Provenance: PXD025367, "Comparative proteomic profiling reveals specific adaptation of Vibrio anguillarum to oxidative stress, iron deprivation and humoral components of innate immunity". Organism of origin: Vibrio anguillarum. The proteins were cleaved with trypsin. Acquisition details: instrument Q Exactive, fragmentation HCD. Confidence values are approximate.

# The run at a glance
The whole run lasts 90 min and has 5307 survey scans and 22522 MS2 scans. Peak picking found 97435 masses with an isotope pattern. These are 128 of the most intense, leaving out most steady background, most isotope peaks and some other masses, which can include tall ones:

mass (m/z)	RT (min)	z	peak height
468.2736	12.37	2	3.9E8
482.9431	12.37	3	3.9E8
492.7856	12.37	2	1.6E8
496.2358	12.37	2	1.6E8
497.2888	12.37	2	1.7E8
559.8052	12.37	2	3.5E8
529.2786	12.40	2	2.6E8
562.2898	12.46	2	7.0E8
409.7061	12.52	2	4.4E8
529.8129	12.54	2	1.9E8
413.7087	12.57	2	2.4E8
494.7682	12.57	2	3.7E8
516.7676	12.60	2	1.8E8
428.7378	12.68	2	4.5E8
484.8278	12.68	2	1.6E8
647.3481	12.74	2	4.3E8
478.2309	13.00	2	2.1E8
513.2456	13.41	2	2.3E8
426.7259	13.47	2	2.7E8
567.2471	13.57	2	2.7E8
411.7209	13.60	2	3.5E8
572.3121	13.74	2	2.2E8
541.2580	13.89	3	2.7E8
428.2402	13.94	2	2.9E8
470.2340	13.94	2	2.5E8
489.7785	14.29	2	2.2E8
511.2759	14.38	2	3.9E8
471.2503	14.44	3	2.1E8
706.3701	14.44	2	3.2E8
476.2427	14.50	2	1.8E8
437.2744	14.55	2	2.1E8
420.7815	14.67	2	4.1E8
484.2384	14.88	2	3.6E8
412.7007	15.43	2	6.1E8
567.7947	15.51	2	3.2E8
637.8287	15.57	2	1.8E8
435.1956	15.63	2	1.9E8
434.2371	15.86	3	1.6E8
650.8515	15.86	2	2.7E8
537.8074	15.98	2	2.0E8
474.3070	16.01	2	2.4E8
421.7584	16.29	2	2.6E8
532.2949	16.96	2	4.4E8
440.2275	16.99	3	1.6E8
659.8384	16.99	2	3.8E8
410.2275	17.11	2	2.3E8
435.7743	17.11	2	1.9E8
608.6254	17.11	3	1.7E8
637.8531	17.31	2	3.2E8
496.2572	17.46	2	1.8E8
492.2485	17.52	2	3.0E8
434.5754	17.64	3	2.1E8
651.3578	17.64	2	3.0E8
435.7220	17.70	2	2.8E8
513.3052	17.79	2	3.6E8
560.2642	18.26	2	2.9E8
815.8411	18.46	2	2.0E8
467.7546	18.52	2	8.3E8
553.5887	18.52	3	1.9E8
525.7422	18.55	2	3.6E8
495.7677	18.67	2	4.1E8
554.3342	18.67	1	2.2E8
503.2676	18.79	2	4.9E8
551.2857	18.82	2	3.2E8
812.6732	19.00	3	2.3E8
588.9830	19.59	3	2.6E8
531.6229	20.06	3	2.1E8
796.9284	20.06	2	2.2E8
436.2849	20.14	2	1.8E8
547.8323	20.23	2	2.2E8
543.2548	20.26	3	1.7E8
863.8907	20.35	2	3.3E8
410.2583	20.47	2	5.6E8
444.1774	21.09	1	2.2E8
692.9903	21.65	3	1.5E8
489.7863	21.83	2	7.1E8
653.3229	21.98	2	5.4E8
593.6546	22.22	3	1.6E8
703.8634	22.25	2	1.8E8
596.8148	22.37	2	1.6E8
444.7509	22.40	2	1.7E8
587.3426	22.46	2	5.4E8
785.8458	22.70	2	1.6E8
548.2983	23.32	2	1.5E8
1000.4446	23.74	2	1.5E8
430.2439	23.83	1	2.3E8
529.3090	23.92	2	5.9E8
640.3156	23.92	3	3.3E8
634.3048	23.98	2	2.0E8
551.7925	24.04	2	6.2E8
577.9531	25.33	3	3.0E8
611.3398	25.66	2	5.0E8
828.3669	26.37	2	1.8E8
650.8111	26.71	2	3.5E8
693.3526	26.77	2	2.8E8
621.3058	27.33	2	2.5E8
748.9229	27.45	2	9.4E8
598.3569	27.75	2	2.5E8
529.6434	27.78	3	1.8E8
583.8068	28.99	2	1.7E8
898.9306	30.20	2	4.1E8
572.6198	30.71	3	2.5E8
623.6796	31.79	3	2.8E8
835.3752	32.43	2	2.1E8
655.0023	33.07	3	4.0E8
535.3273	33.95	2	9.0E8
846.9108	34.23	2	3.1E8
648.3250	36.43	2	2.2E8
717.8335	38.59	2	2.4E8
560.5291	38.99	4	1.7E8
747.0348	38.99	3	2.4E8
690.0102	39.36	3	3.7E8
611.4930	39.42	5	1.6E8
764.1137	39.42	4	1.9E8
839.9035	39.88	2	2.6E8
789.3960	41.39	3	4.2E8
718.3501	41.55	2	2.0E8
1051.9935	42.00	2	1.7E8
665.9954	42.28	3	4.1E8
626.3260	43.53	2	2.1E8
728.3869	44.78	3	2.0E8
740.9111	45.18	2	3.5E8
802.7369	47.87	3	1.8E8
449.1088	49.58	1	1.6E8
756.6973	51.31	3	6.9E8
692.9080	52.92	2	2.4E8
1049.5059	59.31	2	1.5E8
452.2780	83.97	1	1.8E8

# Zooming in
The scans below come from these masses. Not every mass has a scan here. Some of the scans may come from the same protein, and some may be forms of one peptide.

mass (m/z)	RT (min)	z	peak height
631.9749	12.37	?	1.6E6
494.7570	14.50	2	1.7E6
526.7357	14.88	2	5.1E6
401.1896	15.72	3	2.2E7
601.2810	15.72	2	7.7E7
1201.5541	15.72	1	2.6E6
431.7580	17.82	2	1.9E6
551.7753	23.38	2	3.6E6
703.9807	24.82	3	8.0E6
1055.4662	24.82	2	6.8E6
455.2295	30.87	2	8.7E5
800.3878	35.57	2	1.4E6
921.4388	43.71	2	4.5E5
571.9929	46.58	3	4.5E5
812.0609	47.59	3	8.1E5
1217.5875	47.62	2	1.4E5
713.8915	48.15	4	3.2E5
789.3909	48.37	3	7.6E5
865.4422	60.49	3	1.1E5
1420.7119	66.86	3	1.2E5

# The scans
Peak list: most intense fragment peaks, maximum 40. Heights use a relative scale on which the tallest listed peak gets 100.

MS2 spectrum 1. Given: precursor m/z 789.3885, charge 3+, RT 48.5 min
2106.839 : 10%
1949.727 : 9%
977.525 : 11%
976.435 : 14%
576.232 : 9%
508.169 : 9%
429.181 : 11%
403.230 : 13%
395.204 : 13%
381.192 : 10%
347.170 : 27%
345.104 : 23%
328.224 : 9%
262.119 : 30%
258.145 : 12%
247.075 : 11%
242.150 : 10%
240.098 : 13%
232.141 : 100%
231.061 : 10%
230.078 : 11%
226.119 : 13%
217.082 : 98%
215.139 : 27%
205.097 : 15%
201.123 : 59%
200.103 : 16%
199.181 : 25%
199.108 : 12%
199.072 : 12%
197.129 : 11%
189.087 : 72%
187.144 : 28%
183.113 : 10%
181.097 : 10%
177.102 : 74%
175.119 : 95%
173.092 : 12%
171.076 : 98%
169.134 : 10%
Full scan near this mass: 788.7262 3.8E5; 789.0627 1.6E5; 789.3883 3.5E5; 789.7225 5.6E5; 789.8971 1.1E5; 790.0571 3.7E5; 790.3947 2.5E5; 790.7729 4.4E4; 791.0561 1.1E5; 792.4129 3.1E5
What each peak is: 175.119 y1 +R, 232.141 y2 +G, 347.170 y3 +D, 976.435 y8, 217.082 b2 +TD, 199.072 b2-H2O, 189.087 a2, 328.224 int(LLT), 345.104 int(DDN), 508.169 int(DDNY)
Peptide: TDIDDNYLLTLLENEEKDGR
Assignment confidence: 80%
From: Oxygen-insensitive NAD(P)H nitroreductase (EAY46_13445, A0ABR9Z6I5), if the peptide is right

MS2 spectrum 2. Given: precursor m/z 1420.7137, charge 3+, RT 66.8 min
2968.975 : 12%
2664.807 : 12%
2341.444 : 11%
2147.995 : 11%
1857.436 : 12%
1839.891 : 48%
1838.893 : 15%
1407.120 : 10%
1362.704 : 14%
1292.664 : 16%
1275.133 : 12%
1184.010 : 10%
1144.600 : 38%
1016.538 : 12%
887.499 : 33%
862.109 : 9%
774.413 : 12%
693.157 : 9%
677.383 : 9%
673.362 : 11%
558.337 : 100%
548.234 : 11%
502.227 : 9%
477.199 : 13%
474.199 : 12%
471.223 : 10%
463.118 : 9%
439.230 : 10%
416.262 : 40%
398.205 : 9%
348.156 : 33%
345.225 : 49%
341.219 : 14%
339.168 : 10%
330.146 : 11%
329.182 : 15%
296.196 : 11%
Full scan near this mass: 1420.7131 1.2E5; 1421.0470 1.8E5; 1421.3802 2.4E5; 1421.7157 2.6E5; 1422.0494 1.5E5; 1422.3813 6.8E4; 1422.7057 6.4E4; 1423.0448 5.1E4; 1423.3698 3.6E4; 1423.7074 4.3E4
What each peak is: no assignments
Peptide: unidentified

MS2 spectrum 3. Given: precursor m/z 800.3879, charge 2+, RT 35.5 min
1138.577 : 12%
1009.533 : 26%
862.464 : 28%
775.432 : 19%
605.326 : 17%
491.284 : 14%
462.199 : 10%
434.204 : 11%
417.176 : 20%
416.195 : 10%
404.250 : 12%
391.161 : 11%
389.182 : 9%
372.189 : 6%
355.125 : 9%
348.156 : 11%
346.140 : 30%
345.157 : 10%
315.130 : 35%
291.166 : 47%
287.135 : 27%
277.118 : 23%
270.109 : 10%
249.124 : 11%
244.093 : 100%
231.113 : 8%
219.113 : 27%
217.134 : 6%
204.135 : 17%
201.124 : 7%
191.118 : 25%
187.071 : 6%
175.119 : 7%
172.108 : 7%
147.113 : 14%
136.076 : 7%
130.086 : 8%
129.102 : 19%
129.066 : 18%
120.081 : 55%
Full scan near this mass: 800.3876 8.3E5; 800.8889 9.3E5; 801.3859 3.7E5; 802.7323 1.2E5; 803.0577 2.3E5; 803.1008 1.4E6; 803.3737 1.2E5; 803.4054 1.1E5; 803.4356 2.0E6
What each peak is: 147.113 y1 +K, 204.135 y2 +G, 291.166 y3 +S, 404.250 y4 +L, 491.284 y5 +S, 605.326 y6 +N, 775.432 y8 +GL, 862.464 y9 +S, 1009.533 y10 +F, 1138.577 y11 +E, 129.066 b2 +AG, 244.093 b3 +D, 315.130 b4 +A, 462.199 b5 +F, 129.102 y1-H2O, 130.086 y1-NH3, 287.135 a4, 434.204 a5, 187.071 int(DA), 191.118 int(AF-CO), 201.124 int(SL), 219.113 int(AF), 249.124 int(FE-CO), 277.118 int(FE), 348.156 int(AFE), 372.189 int(SGLN), 391.161 int(GDAF), 120.081 imm(F)
Peptide: AGDAFEFSGLNSLSGK
Assignment confidence: 99%
From: Amino acid ABC transporter substrate-binding protein (EAY07_14655, A0A191W468)

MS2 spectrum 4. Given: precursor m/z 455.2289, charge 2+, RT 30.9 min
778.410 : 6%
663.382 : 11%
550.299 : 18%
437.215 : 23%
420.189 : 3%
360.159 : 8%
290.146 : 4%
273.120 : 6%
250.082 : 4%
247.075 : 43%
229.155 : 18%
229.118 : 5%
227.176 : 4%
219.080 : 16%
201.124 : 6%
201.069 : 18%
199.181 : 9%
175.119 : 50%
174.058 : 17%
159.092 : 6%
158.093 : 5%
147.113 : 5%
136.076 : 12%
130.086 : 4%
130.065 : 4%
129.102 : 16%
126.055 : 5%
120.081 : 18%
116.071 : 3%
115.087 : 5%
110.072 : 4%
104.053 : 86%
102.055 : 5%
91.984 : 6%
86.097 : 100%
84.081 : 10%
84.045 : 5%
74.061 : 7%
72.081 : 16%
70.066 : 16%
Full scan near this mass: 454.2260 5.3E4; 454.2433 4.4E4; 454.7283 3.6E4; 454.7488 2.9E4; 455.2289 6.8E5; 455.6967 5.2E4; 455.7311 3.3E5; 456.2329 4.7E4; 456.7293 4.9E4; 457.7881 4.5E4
What each peak is: 175.119 y1 +R, 290.146 y2 +D, 437.215 y3 +F, 550.299 y4 +L, 663.382 y5 +L, 778.410 y6 +D, 247.075 b2 +MD, 360.159 b3 +L, 158.093 y1-NH3, 273.120 y2-NH3, 420.189 y3-NH3, 219.080 a2, 199.181 int(LL-CO), 201.124 int(DL-CO), 227.176 int(LL), 229.118 int(DL), 86.097 imm(L/I), 104.053 imm(M), 120.081 imm(F)
Peptide: MDLLFDR
Assignment confidence: 99%
From: Adenosylmethionine-8-amino-7-oxononanoate aminotransferase (bioA, A0A289GCY2)

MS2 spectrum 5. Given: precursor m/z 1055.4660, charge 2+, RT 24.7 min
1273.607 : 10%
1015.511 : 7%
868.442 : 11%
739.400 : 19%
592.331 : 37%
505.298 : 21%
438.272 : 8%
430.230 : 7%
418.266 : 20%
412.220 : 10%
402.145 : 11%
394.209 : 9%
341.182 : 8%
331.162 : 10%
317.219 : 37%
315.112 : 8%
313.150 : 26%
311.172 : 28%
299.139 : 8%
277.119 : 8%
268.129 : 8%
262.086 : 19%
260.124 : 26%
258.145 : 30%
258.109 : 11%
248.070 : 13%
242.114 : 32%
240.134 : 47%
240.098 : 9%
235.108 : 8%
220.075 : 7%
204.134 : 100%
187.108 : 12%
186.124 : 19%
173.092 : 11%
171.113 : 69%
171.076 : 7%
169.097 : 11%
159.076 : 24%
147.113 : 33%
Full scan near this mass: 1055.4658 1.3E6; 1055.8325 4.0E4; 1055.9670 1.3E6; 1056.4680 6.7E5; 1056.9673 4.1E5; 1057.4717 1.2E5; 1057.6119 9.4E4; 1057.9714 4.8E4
What each peak is: 147.113 y1 +K, 204.134 y2 +G, 317.219 y3 +L, 418.266 y4 +T, 505.298 y5 +S, 592.331 y6 +S, 739.400 y7 +F, 868.442 y8 +E, 1015.511 y9 +F, 1273.607 y12 +GNS, 171.113 b2 +AV, 258.145 b3 +S, 430.230 b5 +AT, 186.124 y2-H2O, 187.108 y2-NH3, 240.134 b3-H2O, 311.172 b4-H2O, 412.220 b5-H2O, 159.076 int(SA), 173.092 int(AT), 220.075 int(C(cam)S-CO), 235.108 int(SF), 242.114 int(SAT-H2O), 248.070 int(C(cam)S), 260.124 int(SAT), 262.086 int(TC(cam)), 277.119 int(FE)
Peptide: AVSATC(cam)SC(cam)GNSFEFSSTLGK
Assignment confidence: 99%
From: Large ribosomal subunit protein bL31 (rpmE, A0A191W6S7)

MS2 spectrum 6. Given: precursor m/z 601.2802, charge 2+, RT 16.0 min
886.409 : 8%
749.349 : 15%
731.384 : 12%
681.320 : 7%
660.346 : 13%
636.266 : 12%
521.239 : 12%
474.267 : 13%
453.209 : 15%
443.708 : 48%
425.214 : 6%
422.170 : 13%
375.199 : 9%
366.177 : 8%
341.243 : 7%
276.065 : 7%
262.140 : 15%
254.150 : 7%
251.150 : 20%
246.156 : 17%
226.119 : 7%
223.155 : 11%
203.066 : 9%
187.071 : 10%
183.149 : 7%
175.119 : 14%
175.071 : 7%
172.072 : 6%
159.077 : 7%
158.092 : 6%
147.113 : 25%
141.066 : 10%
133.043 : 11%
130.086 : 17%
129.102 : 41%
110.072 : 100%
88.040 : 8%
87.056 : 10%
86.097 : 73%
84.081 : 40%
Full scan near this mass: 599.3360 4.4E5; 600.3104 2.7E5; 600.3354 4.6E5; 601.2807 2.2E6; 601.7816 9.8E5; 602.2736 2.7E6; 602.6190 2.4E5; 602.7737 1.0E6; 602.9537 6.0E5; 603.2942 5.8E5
What each peak is: 147.113 y1 +K, 262.140 y2 +D, 422.170 y3 +C(cam), 521.239 y4 +V, 636.266 y5 +D, 749.349 y6 +L, 886.409 y7 +H, 443.708 y7²⁺, 203.066 b2 +DS, 453.209 b4 +IH, 681.320 b6 +LD, 129.102 y1-H2O, 130.086 y1-NH3, 366.177 y6-H2O²⁺, 88.040 a1, 175.071 a2, 425.214 a4, 223.155 int(IH-CO), 251.150 int(IH), 276.065 int(C(cam)D), 84.081 imm(K-NH3), 86.097 imm(L/I), 110.072 imm(H), 133.043 imm(C(cam))
Peptide: DSIHLDVC(cam)DK
Assignment confidence: 99%
From: Large ribosomal subunit protein bL31 (rpmE, A0A191W6S7)

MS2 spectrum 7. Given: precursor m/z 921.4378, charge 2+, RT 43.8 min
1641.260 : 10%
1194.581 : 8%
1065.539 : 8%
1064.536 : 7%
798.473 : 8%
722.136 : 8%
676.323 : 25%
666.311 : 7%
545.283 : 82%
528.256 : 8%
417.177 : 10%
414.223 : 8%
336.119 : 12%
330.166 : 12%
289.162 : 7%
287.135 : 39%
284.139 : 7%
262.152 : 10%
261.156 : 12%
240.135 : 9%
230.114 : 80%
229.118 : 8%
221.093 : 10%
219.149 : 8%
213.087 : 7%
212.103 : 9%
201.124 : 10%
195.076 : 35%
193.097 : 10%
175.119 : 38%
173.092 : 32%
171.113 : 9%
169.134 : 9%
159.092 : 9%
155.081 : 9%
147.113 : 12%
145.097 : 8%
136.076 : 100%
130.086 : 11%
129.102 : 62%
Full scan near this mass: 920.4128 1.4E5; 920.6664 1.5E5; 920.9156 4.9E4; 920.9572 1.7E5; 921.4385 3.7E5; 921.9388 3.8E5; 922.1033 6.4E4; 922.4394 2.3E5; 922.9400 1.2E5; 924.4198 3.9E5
What each peak is: 175.119 y1 +R, 262.152 y2 +S, 545.283 y4 +PW, 676.323 y5 +M, 1064.536 y8 +FQI, 230.114 b2 +TQ, 287.135 b3 +G, 528.256 y4-NH3, 212.103 b2-H2O, 213.087 b2-NH3, 193.097 int(GY-CO), 221.093 int(GY), 284.139 int(PW), 336.119 int(GYD), 136.076 imm(Y), 159.092 imm(W), 1065.539 y8 M+1
Peptide: TQGYDVNFQIMPWSR
Assignment confidence: 99%
From: Amino acid ABC transporter substrate-binding protein (EAY07_14655, A0A191W468)

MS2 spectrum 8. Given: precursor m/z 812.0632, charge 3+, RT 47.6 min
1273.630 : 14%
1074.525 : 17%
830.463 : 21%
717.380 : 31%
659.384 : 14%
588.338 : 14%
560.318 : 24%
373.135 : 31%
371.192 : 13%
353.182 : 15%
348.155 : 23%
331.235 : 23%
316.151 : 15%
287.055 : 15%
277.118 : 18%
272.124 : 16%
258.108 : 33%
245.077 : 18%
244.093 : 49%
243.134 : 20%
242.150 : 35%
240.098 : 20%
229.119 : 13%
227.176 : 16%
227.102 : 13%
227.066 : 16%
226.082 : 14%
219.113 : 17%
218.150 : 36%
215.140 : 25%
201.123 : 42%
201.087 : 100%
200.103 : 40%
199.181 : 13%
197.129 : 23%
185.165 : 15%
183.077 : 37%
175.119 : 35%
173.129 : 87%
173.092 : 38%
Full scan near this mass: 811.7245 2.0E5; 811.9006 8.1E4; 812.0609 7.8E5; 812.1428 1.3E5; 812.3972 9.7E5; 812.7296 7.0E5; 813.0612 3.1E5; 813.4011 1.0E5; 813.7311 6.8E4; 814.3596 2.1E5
What each peak is: 218.150 y2 +AK, 331.235 y3 +L, 588.338 y5 +QE, 717.380 y6 +E, 830.463 y7 +I, 1074.525 y9 +DE, 1273.630 y11 +AQ, 201.123 b2 +SL, 316.151 b3 +D, 173.129 a2, 348.155 int(EFA), 353.182 int(ELQ-H2O), 371.192 int(ELQ), 373.135 int(DQE)
Peptide: SLDQEFAELQAQDEIEQELAK
Assignment confidence: 90%
From: Phage shock protein PspA (pspA, A0AAW4AK74)

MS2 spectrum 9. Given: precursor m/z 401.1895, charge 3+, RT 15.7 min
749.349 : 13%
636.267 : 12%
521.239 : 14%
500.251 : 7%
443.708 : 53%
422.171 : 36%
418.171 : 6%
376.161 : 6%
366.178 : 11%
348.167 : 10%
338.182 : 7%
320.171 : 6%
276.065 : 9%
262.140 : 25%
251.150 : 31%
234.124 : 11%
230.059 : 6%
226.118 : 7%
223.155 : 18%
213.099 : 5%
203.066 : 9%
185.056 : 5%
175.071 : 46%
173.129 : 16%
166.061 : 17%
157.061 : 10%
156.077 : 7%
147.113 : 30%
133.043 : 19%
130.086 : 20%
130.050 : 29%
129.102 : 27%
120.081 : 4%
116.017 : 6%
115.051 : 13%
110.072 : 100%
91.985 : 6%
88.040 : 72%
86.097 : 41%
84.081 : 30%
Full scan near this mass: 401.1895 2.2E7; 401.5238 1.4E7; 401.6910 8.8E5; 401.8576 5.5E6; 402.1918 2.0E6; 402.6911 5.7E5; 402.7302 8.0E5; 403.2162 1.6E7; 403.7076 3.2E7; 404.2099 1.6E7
The same neutral mass as scan 6, in a different charge state and at about the same time. Shared peaks include scan 6's b2, y1, y2, y3, y4, y5, y6 and y7²⁺.
What each peak is: 147.113 y1 +K, 262.140 y2 +D, 422.171 y3 +C(cam), 521.239 y4 +V, 636.267 y5 +D, 749.349 y6 +L, 443.708 y7²⁺ +H, 500.251 y8²⁺ +I, 203.066 b2 +DS, 129.102 y1-H2O, 130.086 y1-NH3, 366.178 y6-H2O²⁺, 185.056 b2-H2O, 88.040 a1, 175.071 a2, 223.155 int(IH-CO), 251.150 int(IH), 276.065 int(C(cam)D), 320.171 int(SIH-H2O), 338.182 int(SIH), 84.081 imm(K-NH3), 86.097 imm(L/I), 110.072 imm(H), 133.043 imm(C(cam))
Peptide: DSIHLDVC(cam)DK
Assignment confidence: 99%
From: Large ribosomal subunit protein bL31 (rpmE, A0A191W6S7)

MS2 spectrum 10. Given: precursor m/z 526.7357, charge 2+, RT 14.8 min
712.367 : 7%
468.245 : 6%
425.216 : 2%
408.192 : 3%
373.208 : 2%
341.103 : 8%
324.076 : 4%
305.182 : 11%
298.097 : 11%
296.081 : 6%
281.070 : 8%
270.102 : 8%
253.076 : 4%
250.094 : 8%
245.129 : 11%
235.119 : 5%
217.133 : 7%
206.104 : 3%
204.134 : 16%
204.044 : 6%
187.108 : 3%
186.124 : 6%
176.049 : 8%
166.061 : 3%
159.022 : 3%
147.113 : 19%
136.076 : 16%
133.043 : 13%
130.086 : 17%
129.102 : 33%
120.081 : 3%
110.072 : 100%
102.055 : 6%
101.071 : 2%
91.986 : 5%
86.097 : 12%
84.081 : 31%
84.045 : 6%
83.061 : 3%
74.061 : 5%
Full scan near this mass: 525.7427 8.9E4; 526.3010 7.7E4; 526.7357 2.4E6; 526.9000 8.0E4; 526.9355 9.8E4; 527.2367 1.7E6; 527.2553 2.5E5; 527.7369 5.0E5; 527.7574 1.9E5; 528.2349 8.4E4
What each peak is: 147.113 y1 +K, 204.134 y2 +G, 305.182 y3 +T, 468.245 y4 +Y, 712.367 y6 +PF, 425.216 y7²⁺ +H, 204.044 b1 +(carb)-C(cam), 341.103 b2 +H, 129.102 y1-H2O, 130.086 y1-NH3, 186.124 y2-H2O, 187.108 y2-NH3, 176.049 a1, 217.133 int(PF-CO), 235.119 int(HP), 245.129 int(PF), 408.192 int(PFY), 74.061 imm(T), 84.081 imm(K-NH3), 110.072 imm(H), 120.081 imm(F), 133.043 imm(C(cam)), 136.076 imm(Y)
Peptide: (carb)-C(cam)HPFYTGK
Assignment confidence: 90%
From: Large ribosomal subunit protein bL31 (rpmE, A0A191W6S7)

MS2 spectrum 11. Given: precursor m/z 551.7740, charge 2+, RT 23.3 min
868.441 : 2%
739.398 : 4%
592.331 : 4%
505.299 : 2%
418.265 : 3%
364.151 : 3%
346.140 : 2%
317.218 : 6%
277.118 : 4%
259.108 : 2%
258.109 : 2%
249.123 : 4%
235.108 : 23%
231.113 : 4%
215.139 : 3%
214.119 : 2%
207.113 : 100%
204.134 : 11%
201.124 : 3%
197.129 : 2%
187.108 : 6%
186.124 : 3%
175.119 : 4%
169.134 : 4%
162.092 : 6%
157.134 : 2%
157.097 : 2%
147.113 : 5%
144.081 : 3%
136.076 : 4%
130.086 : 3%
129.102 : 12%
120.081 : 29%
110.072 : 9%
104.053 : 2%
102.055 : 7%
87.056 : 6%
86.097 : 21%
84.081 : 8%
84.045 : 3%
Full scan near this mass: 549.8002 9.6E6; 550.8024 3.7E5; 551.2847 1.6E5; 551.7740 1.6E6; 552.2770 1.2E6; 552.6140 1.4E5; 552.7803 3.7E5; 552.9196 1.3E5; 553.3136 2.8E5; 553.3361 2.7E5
Compared with scan 5, this peptide measures about 1007.38 Da lighter. The peaks in common include that scan's y1, y2, y3, y4, y5, y6, y7 and y8.
What each peak is: 147.113 y1 +K, 204.134 y2 +G, 317.218 y3 +L, 418.265 y4 +T, 505.299 y5 +S, 592.331 y6 +S, 739.398 y7 +F, 868.441 y8 +E, 235.108 b2 +SF, 364.151 b3 +E, 129.102 y1-H2O, 130.086 y1-NH3, 186.124 y2-H2O, 187.108 y2-NH3, 346.140 b3-H2O, 207.113 a2, 197.129 int(TL-H2O), 215.139 int(TL), 249.123 int(FE-CO), 259.108 int(FE-H2O), 277.118 int(FE), 84.045 imm(E-H2O), 84.081 imm(K-NH3), 86.097 imm(L/I), 102.055 imm(E), 120.081 imm(F)
Peptide: SFEFSSTLGK
Assignment confidence: 99%
From: Large ribosomal subunit protein bL31 (rpmE, A0A191W6S7)

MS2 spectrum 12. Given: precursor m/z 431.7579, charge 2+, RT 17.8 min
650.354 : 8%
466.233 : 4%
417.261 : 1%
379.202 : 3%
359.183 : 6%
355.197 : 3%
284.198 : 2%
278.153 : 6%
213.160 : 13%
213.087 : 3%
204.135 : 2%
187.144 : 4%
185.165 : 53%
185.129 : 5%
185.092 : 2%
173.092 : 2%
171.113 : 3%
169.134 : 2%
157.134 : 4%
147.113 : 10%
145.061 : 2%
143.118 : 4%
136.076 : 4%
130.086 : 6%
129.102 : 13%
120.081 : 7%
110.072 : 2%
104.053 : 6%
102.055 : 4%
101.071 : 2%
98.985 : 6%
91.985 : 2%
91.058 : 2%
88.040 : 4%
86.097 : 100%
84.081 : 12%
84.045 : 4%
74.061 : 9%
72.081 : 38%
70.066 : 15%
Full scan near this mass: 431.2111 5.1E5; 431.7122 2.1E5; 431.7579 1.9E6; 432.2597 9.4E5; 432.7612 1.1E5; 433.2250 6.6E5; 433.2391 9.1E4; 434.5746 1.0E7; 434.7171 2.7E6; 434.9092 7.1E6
What each peak is: 147.113 y1 +K, 278.153 y2 +M, 379.202 y3 +T, 466.233 y4 +S, 650.354 y6 +AL, 213.160 b2 +LV, 284.198 b3 +A, 129.102 y1-H2O, 130.086 y1-NH3, 185.165 a2, 143.118 int(VA-CO), 157.134 int(AL-CO), 171.113 int(VA), 185.129 int(AL), 72.081 imm(V), 74.061 imm(T), 84.081 imm(K-NH3), 86.097 imm(L/I), 104.053 imm(M)
Peptide: LVALSTMK
Assignment confidence: 99%
From: Amino acid ABC transporter substrate-binding protein (EAY07_14655, A0A191W468)

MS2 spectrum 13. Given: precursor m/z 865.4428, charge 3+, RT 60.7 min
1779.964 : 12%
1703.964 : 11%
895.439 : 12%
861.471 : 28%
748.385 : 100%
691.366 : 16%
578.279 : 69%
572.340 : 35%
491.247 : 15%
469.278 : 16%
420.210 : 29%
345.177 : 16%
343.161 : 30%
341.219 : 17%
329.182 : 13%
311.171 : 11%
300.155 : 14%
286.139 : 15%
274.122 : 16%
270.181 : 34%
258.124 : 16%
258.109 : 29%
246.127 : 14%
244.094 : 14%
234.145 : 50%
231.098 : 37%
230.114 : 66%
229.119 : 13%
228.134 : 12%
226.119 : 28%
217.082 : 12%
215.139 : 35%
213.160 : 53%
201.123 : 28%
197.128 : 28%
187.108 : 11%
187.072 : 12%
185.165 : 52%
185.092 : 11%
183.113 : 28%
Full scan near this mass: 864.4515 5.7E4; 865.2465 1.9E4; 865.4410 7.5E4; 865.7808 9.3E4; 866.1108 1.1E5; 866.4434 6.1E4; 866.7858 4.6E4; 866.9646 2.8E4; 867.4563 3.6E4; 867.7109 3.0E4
What each peak is: 234.145 y2 +SK, 420.210 y4 +GE, 491.247 y5 +A, 246.127 y5²⁺, 578.279 y6 +S, 691.366 y7 +L, 748.385 y8 +G, 861.471 y9 +I, 213.160 b2 +LV, 345.177 y3-H2O, 185.165 a2, 183.113 int(SL-H2O), 187.072 int(GE), 201.123 int(SL), 217.082 int(ES), 258.109 int(AGE), 270.181 int(VIG), 274.122 int(LC(cam)), 286.139 int(IGD), 329.182 int(GLSA), 343.161 int(IGDG)
Peptide: LVIGDGSLSDNFELC(cam)LIGLSAGESK
Assignment confidence: 90%
From: Peptidyl-prolyl cis-trans isomerase (fkpB, A0A191W1W4)

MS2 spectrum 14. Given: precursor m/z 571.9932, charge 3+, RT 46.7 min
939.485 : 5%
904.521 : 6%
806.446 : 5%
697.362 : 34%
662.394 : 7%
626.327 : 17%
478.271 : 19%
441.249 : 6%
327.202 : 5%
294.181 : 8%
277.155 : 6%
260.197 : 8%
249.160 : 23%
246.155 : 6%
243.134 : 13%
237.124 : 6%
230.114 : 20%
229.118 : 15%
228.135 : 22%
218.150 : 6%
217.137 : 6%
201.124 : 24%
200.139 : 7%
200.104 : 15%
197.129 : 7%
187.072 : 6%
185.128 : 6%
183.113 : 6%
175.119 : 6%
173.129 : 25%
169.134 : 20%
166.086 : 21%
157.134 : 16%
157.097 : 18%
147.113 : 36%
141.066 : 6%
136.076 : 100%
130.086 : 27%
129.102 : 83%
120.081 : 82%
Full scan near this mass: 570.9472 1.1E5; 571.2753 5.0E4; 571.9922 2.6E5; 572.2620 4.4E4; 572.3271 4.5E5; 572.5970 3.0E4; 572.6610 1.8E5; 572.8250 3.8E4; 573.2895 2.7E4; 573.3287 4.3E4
What each peak is: 147.113 y1 +K, 260.197 y2 +I, 478.271 y4 +SM, 662.394 y6 +AI, 904.521 y8 +EL, 626.327 b6, 697.362 b7 +A, 939.485 b9 +IE, 129.102 y1-H2O, 130.086 y1-NH3
Peptide: RPVSADAIELAISMIK
Assignment confidence: 99%
From: Transcriptional repressor NrdR (nrdR, A0A191W5T8)

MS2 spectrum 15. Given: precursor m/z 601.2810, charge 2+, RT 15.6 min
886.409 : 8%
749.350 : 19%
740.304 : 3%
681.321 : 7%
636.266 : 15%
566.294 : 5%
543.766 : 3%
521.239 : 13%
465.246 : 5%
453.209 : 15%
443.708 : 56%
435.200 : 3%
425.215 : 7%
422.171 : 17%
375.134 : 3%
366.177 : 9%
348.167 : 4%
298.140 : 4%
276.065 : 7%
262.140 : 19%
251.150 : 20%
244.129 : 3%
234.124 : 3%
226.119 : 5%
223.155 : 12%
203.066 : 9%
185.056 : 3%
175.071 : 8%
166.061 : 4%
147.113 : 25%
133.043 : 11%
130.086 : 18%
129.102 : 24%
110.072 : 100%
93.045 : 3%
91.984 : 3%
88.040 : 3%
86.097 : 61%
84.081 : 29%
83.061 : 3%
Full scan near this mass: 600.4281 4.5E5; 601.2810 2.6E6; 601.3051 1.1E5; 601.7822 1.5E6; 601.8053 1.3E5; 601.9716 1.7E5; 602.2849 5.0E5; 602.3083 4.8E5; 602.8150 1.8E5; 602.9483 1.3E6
Same neutral mass as scan 9, at another charge and at about the same time. Recurring here: that scan's b2, y1, y2, y3, y4, y5, y6 and y7²⁺.
What each peak is: 147.113 y1 +K, 262.140 y2 +D, 422.171 y3 +C(cam), 521.239 y4 +V, 636.266 y5 +D, 749.350 y6 +L, 886.409 y7 +H, 443.708 y7²⁺, 543.766 y9²⁺ +SI, 203.066 b2 +DS, 453.209 b4 +IH, 566.294 b5 +L, 681.321 b6 +D, 129.102 y1-H2O, 130.086 y1-NH3, 244.129 y2-H2O, 366.177 y6-H2O²⁺, 185.056 b2-H2O, 298.140 b3-H2O, 435.200 b4-H2O, 88.040 a1, 175.071 a2, 425.215 a4, 223.155 int(IH-CO), 251.150 int(IH), 276.065 int(C(cam)D), 375.134 int(DVC(cam)), 465.246 int(HLDV), 84.081 imm(K-NH3), 86.097 imm(L/I), 110.072 imm(H), 133.043 imm(C(cam))
Peptide: DSIHLDVC(cam)DK
Assignment confidence: 99%
From: Large ribosomal subunit protein bL31 (rpmE, A0A191W6S7)

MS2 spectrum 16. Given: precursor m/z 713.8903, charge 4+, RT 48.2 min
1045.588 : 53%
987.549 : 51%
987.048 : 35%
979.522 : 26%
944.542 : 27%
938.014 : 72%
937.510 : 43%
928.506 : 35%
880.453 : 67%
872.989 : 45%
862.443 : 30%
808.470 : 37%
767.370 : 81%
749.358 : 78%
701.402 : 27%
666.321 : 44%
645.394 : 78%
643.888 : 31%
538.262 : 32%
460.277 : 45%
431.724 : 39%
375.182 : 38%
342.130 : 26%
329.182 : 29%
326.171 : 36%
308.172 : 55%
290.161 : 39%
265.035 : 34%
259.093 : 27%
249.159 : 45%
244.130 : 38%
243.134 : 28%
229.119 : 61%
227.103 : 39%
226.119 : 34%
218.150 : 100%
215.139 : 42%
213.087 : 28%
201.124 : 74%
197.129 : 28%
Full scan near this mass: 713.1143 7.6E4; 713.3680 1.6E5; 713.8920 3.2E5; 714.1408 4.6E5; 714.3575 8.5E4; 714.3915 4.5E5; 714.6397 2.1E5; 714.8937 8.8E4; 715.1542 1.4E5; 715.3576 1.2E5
What each peak is: 218.150 y2 +AK, 460.277 y4 +LE, 645.394 y6 +GK, 944.542 y9 +GEI, 1045.588 y10 +T, 643.888 y12²⁺ +KL, 701.402 y13²⁺ +D, 808.470 y15²⁺ +TI, 872.989 y16²⁺ +E, 937.510 y17²⁺ +E, 987.048 y18²⁺ +V, 308.172 b3 +GLH, 538.262 b5 +TE, 666.321 b6 +Q, 767.370 b7 +T, 880.453 b8 +L, 979.522 b9 +V, 201.124 y2-NH3, 329.182 y3-H2O, 928.506 y17-H2O²⁺, 290.161 b3-H2O, 749.358 b7-H2O, 375.182 b7-H2O²⁺, 862.443 b8-H2O, 431.724 b8-H2O²⁺, 197.129 int(TL-H2O), 215.139 int(TL), 229.119 int(VE), 243.134 int(EI), 244.130 int(DK), 259.093 int(EE), 938.014 y17²⁺ M+1, 987.549 y18²⁺ M+1
Peptide: GLHTEQTLVEETIDKLTGEIGKLEAK
Assignment confidence: 99%
From: Phage shock protein PspA (pspA, A0AAW4AK74)

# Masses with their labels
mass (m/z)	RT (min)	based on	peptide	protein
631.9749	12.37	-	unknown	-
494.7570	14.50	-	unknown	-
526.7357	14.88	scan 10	(carb)-C(cam)HPFYTGK	rpmE
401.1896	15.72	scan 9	DSIHLDVC(cam)DK	rpmE
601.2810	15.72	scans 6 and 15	DSIHLDVC(cam)DK	rpmE
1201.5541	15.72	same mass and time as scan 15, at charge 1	DSIHLDVC(cam)DK	rpmE
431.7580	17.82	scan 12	LVALSTMK	Amino acid ABC transporter substrate-binding protein (A0A191W468)
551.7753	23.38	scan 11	SFEFSSTLGK	rpmE
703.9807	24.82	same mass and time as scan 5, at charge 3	AVSATC(cam)SC(cam)GNSFEFSSTLGK	rpmE
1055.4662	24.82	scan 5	AVSATC(cam)SC(cam)GNSFEFSSTLGK	rpmE
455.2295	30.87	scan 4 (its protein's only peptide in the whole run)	MDLLFDR	bioA (rests on one peptide)
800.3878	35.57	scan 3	AGDAFEFSGLNSLSGK	Amino acid ABC transporter substrate-binding protein (A0A191W468)
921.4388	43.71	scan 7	TQGYDVNFQIMPWSR	Amino acid ABC transporter substrate-binding protein (A0A191W468)
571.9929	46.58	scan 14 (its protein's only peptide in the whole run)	RPVSADAIELAISMIK	nrdR (rests on one peptide)
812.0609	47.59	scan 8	SLDQEFAELQAQDEIEQELAK	pspA
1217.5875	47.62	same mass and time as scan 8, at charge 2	SLDQEFAELQAQDEIEQELAK	pspA
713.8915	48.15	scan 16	GLHTEQTLVEETIDKLTGEIGKLEAK	pspA
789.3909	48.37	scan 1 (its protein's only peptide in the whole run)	TDIDDNYLLTLLENEEKDGR (uncertain)	Oxygen-insensitive NAD(P)H nitroreductase (A0ABR9Z6I5), if the peptide is right (rests on one peptide)
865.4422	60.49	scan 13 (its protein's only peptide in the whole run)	LVIGDGSLSDNFELC(cam)LIGLSAGESK	fkpB (rests on one peptide)
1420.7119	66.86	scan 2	unknown	-

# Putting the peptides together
- Scans 3, 7 and 12: 3 peptides of Amino acid ABC transporter substrate-binding protein (EAY07_14655, A0A191W468). These scans cover residues 54-68, 111-126 and 174-181 of its 243 residues.
- Scans 5, 6, 9, 10, 11 and 15: 4 peptides of Large ribosomal subunit protein bL31 (rpmE, A0A191W6S7). These scans cover residues 11-48 of its 71 residues.
- Scans 8 and 16: 2 peptides of Phage shock protein PspA (pspA, A0AAW4AK74). These scans cover residues 103-128 and 193-213 of its 222 residues.